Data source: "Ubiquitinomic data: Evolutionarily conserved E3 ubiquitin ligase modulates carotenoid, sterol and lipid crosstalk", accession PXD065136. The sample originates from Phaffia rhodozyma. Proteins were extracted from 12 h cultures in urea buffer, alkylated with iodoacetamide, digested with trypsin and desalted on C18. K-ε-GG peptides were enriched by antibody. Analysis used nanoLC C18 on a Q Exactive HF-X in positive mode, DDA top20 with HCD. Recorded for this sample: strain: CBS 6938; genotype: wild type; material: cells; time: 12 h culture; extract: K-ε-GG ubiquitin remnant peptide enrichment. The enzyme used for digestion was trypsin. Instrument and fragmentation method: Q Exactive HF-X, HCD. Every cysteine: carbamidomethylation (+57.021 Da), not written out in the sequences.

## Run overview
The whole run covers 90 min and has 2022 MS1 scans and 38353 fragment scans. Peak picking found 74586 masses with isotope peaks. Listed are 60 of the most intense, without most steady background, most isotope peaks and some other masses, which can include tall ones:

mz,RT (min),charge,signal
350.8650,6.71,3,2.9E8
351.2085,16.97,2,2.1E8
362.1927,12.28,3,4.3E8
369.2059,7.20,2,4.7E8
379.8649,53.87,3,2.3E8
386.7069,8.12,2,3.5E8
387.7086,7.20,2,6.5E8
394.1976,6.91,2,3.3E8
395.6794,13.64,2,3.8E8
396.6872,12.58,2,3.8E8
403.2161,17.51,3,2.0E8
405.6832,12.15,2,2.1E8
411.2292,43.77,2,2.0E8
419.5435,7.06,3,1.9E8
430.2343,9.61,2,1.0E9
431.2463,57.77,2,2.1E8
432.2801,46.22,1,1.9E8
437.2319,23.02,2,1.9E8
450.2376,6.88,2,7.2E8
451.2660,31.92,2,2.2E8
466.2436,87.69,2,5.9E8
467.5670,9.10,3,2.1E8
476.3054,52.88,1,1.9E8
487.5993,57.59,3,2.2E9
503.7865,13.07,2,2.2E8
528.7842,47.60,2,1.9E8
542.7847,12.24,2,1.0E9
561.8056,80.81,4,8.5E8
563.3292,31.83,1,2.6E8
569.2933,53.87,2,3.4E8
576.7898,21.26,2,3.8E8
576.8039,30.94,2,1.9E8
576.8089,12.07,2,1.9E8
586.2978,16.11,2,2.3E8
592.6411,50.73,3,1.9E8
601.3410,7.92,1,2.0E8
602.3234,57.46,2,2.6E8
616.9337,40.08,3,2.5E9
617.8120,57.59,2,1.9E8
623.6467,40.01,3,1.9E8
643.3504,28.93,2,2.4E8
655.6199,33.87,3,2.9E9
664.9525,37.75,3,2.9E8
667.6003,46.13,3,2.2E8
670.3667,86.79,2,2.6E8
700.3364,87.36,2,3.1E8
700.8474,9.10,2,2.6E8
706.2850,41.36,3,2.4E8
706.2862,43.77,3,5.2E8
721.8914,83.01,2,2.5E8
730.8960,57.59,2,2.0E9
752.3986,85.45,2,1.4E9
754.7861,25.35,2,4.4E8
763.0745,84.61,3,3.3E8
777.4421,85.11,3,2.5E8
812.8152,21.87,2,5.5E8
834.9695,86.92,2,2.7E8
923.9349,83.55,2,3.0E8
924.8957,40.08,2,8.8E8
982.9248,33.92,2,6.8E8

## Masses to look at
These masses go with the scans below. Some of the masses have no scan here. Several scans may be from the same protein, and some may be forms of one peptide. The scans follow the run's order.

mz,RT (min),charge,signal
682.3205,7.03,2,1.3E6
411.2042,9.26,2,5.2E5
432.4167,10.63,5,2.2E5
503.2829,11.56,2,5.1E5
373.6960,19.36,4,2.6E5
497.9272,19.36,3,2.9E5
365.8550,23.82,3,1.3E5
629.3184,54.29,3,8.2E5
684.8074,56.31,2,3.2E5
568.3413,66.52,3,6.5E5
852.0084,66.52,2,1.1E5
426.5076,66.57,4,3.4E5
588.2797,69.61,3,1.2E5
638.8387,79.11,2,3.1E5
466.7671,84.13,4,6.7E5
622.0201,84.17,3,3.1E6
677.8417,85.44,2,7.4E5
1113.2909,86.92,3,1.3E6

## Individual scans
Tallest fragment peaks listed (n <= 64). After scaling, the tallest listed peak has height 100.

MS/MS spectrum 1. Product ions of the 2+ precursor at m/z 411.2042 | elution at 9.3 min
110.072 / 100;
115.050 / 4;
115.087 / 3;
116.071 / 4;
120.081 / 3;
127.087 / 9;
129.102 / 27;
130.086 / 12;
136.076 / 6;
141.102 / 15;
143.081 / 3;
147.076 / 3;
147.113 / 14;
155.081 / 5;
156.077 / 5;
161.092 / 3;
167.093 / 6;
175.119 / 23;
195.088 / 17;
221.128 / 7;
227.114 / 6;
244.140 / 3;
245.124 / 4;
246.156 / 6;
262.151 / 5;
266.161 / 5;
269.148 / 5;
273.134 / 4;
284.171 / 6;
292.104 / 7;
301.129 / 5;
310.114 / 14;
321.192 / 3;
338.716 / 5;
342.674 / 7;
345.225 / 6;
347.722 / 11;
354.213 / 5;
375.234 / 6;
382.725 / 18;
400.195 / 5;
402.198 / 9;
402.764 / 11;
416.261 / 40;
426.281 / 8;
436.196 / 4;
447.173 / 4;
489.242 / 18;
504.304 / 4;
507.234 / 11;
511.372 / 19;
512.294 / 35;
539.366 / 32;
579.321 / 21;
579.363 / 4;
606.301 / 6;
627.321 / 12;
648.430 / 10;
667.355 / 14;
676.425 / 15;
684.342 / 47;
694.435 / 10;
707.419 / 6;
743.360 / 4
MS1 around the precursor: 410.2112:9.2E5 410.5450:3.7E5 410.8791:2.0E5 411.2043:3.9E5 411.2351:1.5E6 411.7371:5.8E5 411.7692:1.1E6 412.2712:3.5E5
Likeliest peptide: HGDHLSR
Confidence: near certain, 99%
Also possible: n/a
Protein: Pre-rRNA-processing protein PNO1 (A0A0F7STM2, Phaffia rhodozyma)
Interpreted peaks:
y1	175.119
y2	262.151
y3	375.234
y4	512.294
y5	627.321
y6	684.342
y6++	342.674
b2	195.088
b3	310.114
b4	447.173
y2-H2O	244.140
y2-NH3	245.124
b3-H2O	292.104
a2	167.093
p-H2O++	402.198
H immonium	110.072

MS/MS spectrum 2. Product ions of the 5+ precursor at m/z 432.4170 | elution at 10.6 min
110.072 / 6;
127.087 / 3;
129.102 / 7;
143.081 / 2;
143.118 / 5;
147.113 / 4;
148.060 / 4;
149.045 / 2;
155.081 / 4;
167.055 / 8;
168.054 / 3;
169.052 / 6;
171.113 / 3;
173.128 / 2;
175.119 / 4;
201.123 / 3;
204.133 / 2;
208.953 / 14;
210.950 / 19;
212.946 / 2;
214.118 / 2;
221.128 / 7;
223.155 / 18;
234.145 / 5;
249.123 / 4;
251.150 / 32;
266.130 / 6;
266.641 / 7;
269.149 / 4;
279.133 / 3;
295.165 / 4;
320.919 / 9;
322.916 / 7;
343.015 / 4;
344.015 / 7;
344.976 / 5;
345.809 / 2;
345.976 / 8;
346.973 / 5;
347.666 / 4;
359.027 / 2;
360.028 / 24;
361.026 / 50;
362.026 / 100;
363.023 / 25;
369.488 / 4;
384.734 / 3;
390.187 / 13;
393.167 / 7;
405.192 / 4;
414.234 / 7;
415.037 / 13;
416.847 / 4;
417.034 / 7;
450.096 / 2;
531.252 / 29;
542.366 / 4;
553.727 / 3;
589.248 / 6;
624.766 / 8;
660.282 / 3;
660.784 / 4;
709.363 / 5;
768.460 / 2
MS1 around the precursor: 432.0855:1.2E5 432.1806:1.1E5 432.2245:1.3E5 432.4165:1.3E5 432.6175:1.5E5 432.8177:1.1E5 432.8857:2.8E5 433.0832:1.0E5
Likeliest peptide: HAGHGDHDHAAAAAAPEGPIKK
Confidence: very likely, 85%
Also possible: n/a
Protein: peptidylprolyl isomerase (A0A0F7SN15, Phaffia rhodozyma)
Interpreted peaks:
y1	147.113
y5	542.366
y7	768.460
y7++	384.734
b10+++	345.809
b11++	553.727
b11+++	369.488
b12++	589.248
b12+++	393.167
b13++	624.766
b13+++	416.847
b14++	660.282
y1-H2O	129.102
H immonium	110.072
b14++ isotope	660.784

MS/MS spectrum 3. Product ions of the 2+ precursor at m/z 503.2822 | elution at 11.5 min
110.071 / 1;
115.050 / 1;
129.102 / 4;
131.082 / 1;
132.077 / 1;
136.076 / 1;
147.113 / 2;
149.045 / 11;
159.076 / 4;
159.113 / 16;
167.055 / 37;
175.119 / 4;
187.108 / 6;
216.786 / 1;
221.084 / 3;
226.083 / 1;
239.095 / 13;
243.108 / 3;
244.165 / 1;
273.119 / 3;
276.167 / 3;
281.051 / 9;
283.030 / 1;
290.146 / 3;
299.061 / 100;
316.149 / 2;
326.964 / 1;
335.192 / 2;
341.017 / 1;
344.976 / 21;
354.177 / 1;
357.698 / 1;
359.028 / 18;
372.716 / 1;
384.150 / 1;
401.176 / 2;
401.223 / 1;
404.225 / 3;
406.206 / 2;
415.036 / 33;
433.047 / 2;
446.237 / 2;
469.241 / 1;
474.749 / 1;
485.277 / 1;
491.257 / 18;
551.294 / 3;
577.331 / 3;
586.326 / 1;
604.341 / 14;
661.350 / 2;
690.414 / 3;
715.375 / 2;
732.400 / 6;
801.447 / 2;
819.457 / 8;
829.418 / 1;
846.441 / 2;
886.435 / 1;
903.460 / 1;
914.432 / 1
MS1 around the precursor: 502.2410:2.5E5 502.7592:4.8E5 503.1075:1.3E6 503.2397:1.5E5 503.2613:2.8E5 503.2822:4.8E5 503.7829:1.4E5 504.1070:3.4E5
Likeliest peptide: SVEIK(gg)TSK
Confidence: very likely, 90%
Also possible: n/a
Protein: Pre-rRNA-processing protein PNO1 (A0A0F7STM2, Phaffia rhodozyma)
Interpreted peaks:
y1	147.113
y3	335.192
y4	577.331
y5	690.414
y6	819.457
b2	187.108
b3	316.149
y1-H2O	129.102
y6-H2O	801.447
y6-H2O++	401.223
a2	159.113
Apparently also in the isolation window: TGNQLSQTR/2 at m/z 502.76, with b2 159.076, y1 175.119, b3 273.119, y2 276.167, b4 401.176, y3 404.225, y4 491.257, y5 604.341, y6 732.400, y7 846.441, y8 903.460

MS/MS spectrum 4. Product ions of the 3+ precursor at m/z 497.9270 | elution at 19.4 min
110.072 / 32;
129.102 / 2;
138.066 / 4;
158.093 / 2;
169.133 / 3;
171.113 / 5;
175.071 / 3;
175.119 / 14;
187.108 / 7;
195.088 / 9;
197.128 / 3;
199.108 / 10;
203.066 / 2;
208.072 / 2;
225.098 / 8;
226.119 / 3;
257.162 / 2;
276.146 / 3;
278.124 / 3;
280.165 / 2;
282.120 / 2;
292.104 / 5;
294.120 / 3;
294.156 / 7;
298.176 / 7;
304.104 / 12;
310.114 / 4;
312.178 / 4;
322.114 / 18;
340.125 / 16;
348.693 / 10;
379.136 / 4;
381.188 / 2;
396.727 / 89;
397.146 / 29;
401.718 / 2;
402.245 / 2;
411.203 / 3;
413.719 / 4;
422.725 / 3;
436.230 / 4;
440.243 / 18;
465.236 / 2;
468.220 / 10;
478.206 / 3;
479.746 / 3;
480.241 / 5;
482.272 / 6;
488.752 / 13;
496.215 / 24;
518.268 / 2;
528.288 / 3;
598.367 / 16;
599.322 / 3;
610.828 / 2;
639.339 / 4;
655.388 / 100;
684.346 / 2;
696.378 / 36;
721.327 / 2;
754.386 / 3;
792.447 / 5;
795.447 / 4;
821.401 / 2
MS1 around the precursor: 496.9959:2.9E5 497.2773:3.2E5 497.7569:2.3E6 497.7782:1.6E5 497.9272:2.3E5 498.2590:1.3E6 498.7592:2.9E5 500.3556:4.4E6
Likeliest peptide: DVK(gg)TLHGDHLSR
Confidence: very likely, 90%
Also possible: n/a
Protein: Pre-rRNA-processing protein PNO1 (A0A0F7STM2, Phaffia rhodozyma)
Interpreted peaks:
y1	175.119
y6	684.346
y7	821.401
y7++	411.203
y9++	518.268
y10++	639.339
y1-NH3	158.093
a2	187.108
H immonium	110.072
Apparently also in the isolation window: DSHGVPQVR/2 at m/z 497.76, with b2 203.066, b3 340.125, b4 397.146, y3 402.245, b5 496.215, y5 598.367, y6 655.388, b7 721.327, y7 792.447

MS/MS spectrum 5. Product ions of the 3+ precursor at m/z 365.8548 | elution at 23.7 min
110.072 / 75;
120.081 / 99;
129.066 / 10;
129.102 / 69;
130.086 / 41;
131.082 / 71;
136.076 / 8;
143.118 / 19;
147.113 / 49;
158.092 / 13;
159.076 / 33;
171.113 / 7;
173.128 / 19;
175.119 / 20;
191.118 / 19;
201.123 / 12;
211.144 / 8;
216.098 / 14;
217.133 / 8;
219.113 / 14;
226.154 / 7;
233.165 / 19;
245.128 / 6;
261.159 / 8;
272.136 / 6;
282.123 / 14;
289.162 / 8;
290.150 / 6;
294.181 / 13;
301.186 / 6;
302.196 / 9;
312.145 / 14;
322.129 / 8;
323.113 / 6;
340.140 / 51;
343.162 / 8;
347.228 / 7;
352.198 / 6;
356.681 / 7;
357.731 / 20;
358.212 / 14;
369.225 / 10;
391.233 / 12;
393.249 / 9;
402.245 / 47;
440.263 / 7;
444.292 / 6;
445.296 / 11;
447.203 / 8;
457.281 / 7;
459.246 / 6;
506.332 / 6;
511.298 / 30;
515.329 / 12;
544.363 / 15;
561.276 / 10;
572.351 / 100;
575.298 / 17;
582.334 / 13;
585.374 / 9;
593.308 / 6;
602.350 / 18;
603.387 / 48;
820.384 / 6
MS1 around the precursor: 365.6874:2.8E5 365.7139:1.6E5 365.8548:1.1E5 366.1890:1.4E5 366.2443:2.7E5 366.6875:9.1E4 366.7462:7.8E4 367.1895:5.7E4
Likeliest peptide: FKPESCSLK
Confidence: very likely, 90%
Also possible: n/a
Protein: peptidylprolyl isomerase (A0A0F7SN15, Phaffia rhodozyma)
Interpreted peaks:
y1	147.113
y3	347.228
y7	820.384
y1-H2O	129.102
y1-NH3	130.086
y4-H2O++	245.128
F immonium	120.081

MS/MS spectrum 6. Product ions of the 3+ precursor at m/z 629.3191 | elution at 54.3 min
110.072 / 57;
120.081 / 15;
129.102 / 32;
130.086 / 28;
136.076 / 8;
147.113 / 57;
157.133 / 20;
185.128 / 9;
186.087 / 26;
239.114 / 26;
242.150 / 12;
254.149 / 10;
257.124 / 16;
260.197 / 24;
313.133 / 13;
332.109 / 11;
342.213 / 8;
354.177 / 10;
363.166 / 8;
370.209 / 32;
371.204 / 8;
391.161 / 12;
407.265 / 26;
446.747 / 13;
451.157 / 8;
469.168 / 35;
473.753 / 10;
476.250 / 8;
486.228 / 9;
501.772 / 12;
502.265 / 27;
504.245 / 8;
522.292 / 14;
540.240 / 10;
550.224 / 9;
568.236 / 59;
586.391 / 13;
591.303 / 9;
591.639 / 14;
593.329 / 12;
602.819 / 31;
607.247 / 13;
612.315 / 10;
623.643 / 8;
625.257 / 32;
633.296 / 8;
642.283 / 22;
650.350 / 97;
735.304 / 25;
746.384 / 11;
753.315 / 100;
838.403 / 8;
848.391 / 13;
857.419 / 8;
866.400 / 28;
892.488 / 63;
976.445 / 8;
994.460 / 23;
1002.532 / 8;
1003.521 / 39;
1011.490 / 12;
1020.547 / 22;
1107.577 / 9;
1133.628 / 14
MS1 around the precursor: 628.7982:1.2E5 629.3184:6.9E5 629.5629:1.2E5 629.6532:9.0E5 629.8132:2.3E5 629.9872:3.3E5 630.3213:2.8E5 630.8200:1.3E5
Likeliest peptide: HTDDVGQIQK(gg)GADFIK
Confidence: near certain, 99%
Also possible: n/a
Protein: Pre-rRNA-processing protein PNO1 (A0A0F7STM2, Phaffia rhodozyma)
Interpreted peaks:
y1	147.113
y2	260.197
y3	407.265
y4	522.292
y5	593.329
y6	650.350
y7	892.488
y7++	446.747
y8	1020.547
y9	1133.628
b2	239.114
b4	469.168
b5	568.236
b6	625.257
b6++	313.133
b7	753.315
b8	866.400
b9	994.460
y1-H2O	129.102
y1-NH3	130.086
y8-H2O	1002.532
y8-NH3	1003.521
y8-H2O++	501.772
y8-NH3++	502.265
b4-H2O	451.157
b5-H2O	550.224
b6-H2O	607.247
b7-H2O	735.304
b8-H2O	848.391
b9-H2O	976.445
a5	540.240
a8	838.403
p-NH3+++	623.643
internal GQ	186.087
internal QI	242.150
internal TDD	332.109
internal QIQ	370.209
internal QK(gg)	371.204
internal GADF	391.161
internal K(gg)GAD	486.228
H immonium	110.072
F immonium	120.081

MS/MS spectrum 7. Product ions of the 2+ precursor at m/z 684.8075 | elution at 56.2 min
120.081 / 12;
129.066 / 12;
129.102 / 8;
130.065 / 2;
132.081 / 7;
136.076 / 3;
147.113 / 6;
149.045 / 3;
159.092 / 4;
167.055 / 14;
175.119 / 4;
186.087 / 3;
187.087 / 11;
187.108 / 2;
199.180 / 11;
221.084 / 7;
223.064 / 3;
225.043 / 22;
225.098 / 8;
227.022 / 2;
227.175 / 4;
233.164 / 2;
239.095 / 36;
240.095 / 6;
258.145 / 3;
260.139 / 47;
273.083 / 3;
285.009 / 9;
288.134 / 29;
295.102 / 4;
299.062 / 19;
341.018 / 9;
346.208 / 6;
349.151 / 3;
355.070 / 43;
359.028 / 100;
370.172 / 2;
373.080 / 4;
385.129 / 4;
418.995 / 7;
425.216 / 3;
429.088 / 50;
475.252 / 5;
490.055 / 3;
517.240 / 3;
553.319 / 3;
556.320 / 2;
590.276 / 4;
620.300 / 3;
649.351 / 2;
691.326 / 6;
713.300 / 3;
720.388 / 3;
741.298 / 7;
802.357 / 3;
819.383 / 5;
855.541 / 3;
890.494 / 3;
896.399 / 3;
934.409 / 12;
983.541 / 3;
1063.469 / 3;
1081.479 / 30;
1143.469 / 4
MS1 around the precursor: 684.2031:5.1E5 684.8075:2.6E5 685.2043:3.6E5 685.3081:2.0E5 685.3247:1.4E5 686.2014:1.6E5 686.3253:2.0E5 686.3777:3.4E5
Likeliest peptide: TWFDQTDEAQK
Confidence: near certain, 99%
Also possible: n/a
Protein: Uncharacterized protein (A0A0F7SEK0, Phaffia rhodozyma)
Interpreted peaks:
y1	147.113
y3	346.208
y4	475.252
y5	590.276
y6	691.326
y7	819.383
y8	934.409
y9	1081.479
b2	288.134
y1-H2O	129.102
y2-NH3	258.145
y7-NH3	802.357
y9-H2O	1063.469
a2	260.139
F immonium	120.081
W immonium	159.092

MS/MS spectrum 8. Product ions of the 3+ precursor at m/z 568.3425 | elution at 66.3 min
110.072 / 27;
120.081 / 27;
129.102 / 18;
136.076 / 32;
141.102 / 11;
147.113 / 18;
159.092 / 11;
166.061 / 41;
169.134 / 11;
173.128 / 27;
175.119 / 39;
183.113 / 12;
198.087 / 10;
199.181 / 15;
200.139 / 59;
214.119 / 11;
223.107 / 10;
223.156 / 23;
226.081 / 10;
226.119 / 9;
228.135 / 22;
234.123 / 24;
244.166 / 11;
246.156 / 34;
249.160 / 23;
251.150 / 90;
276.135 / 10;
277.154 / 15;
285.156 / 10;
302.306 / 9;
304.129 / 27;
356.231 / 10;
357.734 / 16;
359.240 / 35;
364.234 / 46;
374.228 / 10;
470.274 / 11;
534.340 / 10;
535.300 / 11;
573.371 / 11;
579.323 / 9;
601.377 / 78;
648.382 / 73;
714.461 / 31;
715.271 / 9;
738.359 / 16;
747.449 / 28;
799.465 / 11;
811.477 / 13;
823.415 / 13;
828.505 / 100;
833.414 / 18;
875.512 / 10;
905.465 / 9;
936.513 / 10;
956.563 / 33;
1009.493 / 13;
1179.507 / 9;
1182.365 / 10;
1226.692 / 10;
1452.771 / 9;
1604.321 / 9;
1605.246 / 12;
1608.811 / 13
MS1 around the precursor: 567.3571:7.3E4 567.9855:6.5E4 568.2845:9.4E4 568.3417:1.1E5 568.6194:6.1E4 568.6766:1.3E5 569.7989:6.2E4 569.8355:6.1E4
Likeliest peptide: IHILGNVQNIK(gg)IAR
Confidence: near certain, 99%
Also possible: n/a
Protein: Pre-rRNA-processing protein PNO1 (A0A0F7STM2, Phaffia rhodozyma)
Interpreted peaks:
y1	175.119
y2	246.156
y3	359.240
y4	601.377
y5	714.461
y5++	357.734
y6	828.505
y7	956.563
y10	1226.692
b2	251.150
b3	364.234
b5	534.340
b6	648.382
b7	747.449
b7++	374.228
b8	875.512
y6-NH3	811.477
y7-NH3++	470.274
a2	223.156
internal VQ-CO	200.139
internal NV	214.119
internal VQ	228.135
internal LGN	285.156
internal IK(gg)	356.231
H immonium	110.072

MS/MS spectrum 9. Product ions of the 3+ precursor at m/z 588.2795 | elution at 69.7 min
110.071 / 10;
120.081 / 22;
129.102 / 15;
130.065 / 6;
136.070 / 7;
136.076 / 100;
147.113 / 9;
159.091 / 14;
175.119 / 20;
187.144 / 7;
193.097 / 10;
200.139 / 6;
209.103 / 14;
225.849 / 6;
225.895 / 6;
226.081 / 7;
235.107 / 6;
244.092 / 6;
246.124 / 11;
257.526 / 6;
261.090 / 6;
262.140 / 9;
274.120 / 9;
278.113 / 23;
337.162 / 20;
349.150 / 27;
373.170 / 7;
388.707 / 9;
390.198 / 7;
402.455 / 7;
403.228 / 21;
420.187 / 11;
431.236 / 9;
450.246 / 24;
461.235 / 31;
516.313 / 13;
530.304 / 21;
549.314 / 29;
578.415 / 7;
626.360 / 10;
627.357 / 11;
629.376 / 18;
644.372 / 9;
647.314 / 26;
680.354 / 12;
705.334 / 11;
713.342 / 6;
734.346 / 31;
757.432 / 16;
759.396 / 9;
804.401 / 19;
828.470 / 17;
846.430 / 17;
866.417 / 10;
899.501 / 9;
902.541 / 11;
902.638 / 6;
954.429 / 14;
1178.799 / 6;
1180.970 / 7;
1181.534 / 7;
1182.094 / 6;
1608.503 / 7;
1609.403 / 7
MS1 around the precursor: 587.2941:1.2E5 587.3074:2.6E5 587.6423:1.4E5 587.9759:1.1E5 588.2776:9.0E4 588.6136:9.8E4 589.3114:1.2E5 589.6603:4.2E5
Likeliest peptide: AHQLVMEGYSWAQDK
Confidence: near certain, 99%
Also possible: n/a
Protein: Serine/threonine-protein phosphatase (A0A0F7SKZ0, Phaffia rhodozyma)
Interpreted peaks:
y1	147.113
y2	262.140
y3	390.198
y4	461.235
y5	647.314
y6	734.346
y8	954.429
b2	209.103
b3	337.162
b4	450.246
b5	549.314
b6	680.354
b8	866.417
y1-H2O	129.102
y3-NH3	373.170
internal QD	244.092
internal SW-CO	246.124
internal ME	261.090
internal SW	274.120
H immonium	110.071
Y immonium	136.076
W immonium	159.091

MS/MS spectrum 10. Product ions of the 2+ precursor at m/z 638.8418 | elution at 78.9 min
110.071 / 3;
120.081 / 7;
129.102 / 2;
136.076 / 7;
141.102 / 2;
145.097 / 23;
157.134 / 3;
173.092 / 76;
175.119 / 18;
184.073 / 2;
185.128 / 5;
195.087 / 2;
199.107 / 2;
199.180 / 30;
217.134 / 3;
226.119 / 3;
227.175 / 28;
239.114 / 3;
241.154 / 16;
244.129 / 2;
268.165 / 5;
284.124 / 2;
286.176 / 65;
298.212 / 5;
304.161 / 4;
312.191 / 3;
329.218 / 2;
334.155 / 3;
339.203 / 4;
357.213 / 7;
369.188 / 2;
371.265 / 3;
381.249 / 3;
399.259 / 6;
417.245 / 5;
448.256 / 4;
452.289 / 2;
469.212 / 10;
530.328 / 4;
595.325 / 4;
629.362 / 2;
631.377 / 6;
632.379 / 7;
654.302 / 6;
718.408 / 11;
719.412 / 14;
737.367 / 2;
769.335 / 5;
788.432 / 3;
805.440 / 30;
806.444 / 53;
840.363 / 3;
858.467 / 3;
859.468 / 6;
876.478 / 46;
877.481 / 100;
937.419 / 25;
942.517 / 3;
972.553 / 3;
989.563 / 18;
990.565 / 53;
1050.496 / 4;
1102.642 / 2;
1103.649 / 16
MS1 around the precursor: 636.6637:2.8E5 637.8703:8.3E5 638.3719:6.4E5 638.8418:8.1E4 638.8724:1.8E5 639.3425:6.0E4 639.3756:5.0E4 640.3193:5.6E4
Likeliest peptide: LIIPADMGYGAR
Confidence: near certain, 98%
Also possible: n/a
Protein: peptidylprolyl isomerase (A0A0F7SN15, Phaffia rhodozyma)
Interpreted peaks:
y1	175.119
y6	654.302
y7	769.335
y8	840.363
y9	937.419
y9++	469.212
y10	1050.496
b2	227.175
a2	199.180
Y immonium	136.076
Apparently also in the isolation window: TALLASSTLLER/2 at m/z 637.87, with b2 173.092, b3 286.176, y2 304.161, b4 399.259, y3 417.245, y4 530.328, y5 631.377, y6 718.408, y7 805.440, y8 876.478, y9 989.563, y10 1102.642

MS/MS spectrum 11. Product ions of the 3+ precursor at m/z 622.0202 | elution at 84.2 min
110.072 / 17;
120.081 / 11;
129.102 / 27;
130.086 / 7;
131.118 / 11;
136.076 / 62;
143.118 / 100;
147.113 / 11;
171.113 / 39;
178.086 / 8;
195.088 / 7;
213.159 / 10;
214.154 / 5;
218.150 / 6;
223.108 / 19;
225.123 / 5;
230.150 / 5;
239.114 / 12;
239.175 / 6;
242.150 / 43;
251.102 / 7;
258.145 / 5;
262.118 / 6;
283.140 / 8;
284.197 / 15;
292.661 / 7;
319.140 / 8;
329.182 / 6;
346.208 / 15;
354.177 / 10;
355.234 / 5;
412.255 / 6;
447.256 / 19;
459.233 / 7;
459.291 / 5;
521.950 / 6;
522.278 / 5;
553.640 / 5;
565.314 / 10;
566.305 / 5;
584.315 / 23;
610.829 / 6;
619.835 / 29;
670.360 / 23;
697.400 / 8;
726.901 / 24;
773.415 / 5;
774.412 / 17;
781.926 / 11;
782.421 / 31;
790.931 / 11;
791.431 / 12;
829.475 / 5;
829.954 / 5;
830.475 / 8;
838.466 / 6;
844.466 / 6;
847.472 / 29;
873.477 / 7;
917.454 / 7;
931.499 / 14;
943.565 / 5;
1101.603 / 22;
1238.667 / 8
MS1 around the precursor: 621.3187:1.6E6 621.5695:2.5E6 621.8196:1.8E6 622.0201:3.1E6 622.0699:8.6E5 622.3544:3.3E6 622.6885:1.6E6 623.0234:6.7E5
Likeliest peptide: GILQITHGLSFLHTQAK
Confidence: near certain, 99%
Also possible: n/a
Protein: Kinase-like protein (A0A0F7SP44, Phaffia rhodozyma)
Interpreted peaks:
y1	147.113
y2	218.150
y3	346.208
y4	447.256
y5	584.315
y5++	292.661
y6	697.400
y7	844.466
y8	931.499
y10	1101.603
y11	1238.667
y11++	619.835
y12++	670.360
y13++	726.901
y14++	790.931
y15++	847.472
y15+++	565.314
b2	171.113
b3	284.197
b4	412.255
y1-H2O	129.102
y1-NH3	130.086
y3-NH3	329.182
y5-H2O	566.305
y11-H2O++	610.829
y14-H2O++	781.926
y14-NH3++	782.421
y15-H2O++	838.466
a2	143.118
internal HG	195.088
internal LQ-CO	214.154
internal TH	239.114
internal LQ	242.150
internal GLS	258.145
internal ILQ	355.234
H immonium	110.072
F immonium	120.081
y14++ isotope	791.431

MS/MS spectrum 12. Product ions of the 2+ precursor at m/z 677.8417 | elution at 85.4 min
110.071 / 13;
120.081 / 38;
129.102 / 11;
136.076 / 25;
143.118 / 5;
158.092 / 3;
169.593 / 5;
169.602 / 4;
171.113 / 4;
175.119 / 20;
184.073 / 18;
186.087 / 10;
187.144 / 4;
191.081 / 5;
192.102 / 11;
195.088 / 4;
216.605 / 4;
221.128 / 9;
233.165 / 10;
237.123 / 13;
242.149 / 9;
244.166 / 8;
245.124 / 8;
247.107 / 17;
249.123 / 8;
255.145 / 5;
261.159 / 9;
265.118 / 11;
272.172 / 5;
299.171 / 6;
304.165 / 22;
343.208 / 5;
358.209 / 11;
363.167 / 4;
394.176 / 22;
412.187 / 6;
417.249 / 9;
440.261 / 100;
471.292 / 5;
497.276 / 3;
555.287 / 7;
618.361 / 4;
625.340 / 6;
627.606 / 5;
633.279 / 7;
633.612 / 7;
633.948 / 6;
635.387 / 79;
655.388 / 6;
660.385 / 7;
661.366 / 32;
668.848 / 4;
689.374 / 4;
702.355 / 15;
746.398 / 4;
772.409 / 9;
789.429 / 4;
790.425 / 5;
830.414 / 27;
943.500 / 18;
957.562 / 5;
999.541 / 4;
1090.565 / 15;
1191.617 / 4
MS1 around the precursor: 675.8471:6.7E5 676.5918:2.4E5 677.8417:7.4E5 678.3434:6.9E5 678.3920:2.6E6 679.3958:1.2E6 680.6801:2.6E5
Likeliest peptide: YTFLQFDPAPR
Confidence: near certain, 99%
Also possible: n/a
Protein: Serine/threonine-protein phosphatase (A0A0F7SKZ0, Phaffia rhodozyma)
Interpreted peaks:
y1	175.119
y2	272.172
y3	343.208
y4	440.261
y5	555.287
y6	702.355
y7	830.414
y8	943.500
y9	1090.565
y10	1191.617
b2	265.118
b3	412.187
y1-NH3	158.092
y2-NH3	255.145
b2-H2O	247.107
b3-H2O	394.176
a2	237.123
internal TF-CO	221.128
internal FL-CO	233.165
internal LQ	242.149
internal TF	249.123
internal FL	261.159
F immonium	120.081
Y immonium	136.076

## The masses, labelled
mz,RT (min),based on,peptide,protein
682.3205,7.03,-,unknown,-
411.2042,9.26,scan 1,HGDHLSR,Pre-rRNA-processing protein PNO1 (A0A0F7STM2)
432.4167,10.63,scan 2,HAGHGDHDHAAAAAAPEGPIKK,peptidylprolyl isomerase (A0A0F7SN15)
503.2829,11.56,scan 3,SVEIK(gg)TSK,Pre-rRNA-processing protein PNO1 (A0A0F7STM2)
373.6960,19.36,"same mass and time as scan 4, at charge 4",DVK(gg)TLHGDHLSR,Pre-rRNA-processing protein PNO1 (A0A0F7STM2)
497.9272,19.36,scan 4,DVK(gg)TLHGDHLSR,Pre-rRNA-processing protein PNO1 (A0A0F7STM2)
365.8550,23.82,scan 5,FKPESCSLK,peptidylprolyl isomerase (A0A0F7SN15)
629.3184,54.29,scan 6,HTDDVGQIQK(gg)GADFIK,Pre-rRNA-processing protein PNO1 (A0A0F7STM2)
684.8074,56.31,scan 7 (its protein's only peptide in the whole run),TWFDQTDEAQK,Uncharacterized protein (A0A0F7SEK0) (rests on one peptide)
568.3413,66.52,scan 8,IHILGNVQNIK(gg)IAR,Pre-rRNA-processing protein PNO1 (A0A0F7STM2)
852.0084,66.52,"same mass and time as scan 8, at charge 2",IHILGNVQNIK(gg)IAR,Pre-rRNA-processing protein PNO1 (A0A0F7STM2)
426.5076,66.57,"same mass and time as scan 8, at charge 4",IHILGNVQNIK(gg)IAR,Pre-rRNA-processing protein PNO1 (A0A0F7STM2)
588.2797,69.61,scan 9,AHQLVMEGYSWAQDK,Serine/threonine-protein phosphatase (A0A0F7SKZ0)
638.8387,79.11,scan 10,LIIPADMGYGAR,peptidylprolyl isomerase (A0A0F7SN15)
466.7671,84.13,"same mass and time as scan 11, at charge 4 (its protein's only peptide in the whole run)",GILQITHGLSFLHTQAK,Kinase-like protein (A0A0F7SP44) (rests on one peptide)
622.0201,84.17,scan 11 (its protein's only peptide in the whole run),GILQITHGLSFLHTQAK,Kinase-like protein (A0A0F7SP44) (rests on one peptide)
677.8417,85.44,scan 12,YTFLQFDPAPR,Serine/threonine-protein phosphatase (A0A0F7SKZ0)
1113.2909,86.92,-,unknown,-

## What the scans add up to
- Scans 1, 3, 4, 6 and 8: 5 peptides of Pre-rRNA-processing protein PNO1 (A0A0F7STM2, Phaffia rhodozyma). These scans cover residues 119-142, 171-182 and 213-226 of its 256 residues.
- Scans 2, 5 and 10: 3 peptides of peptidylprolyl isomerase (A0A0F7SN15, Phaffia rhodozyma). These scans cover residues 20-41, 48-56 and 116-127 of its 155 residues.
- Scans 9 and 12: 2 peptides of Serine/threonine-protein phosphatase (A0A0F7SKZ0, Phaffia rhodozyma). These scans cover residues 237-251 and 281-291 of its 306 residues.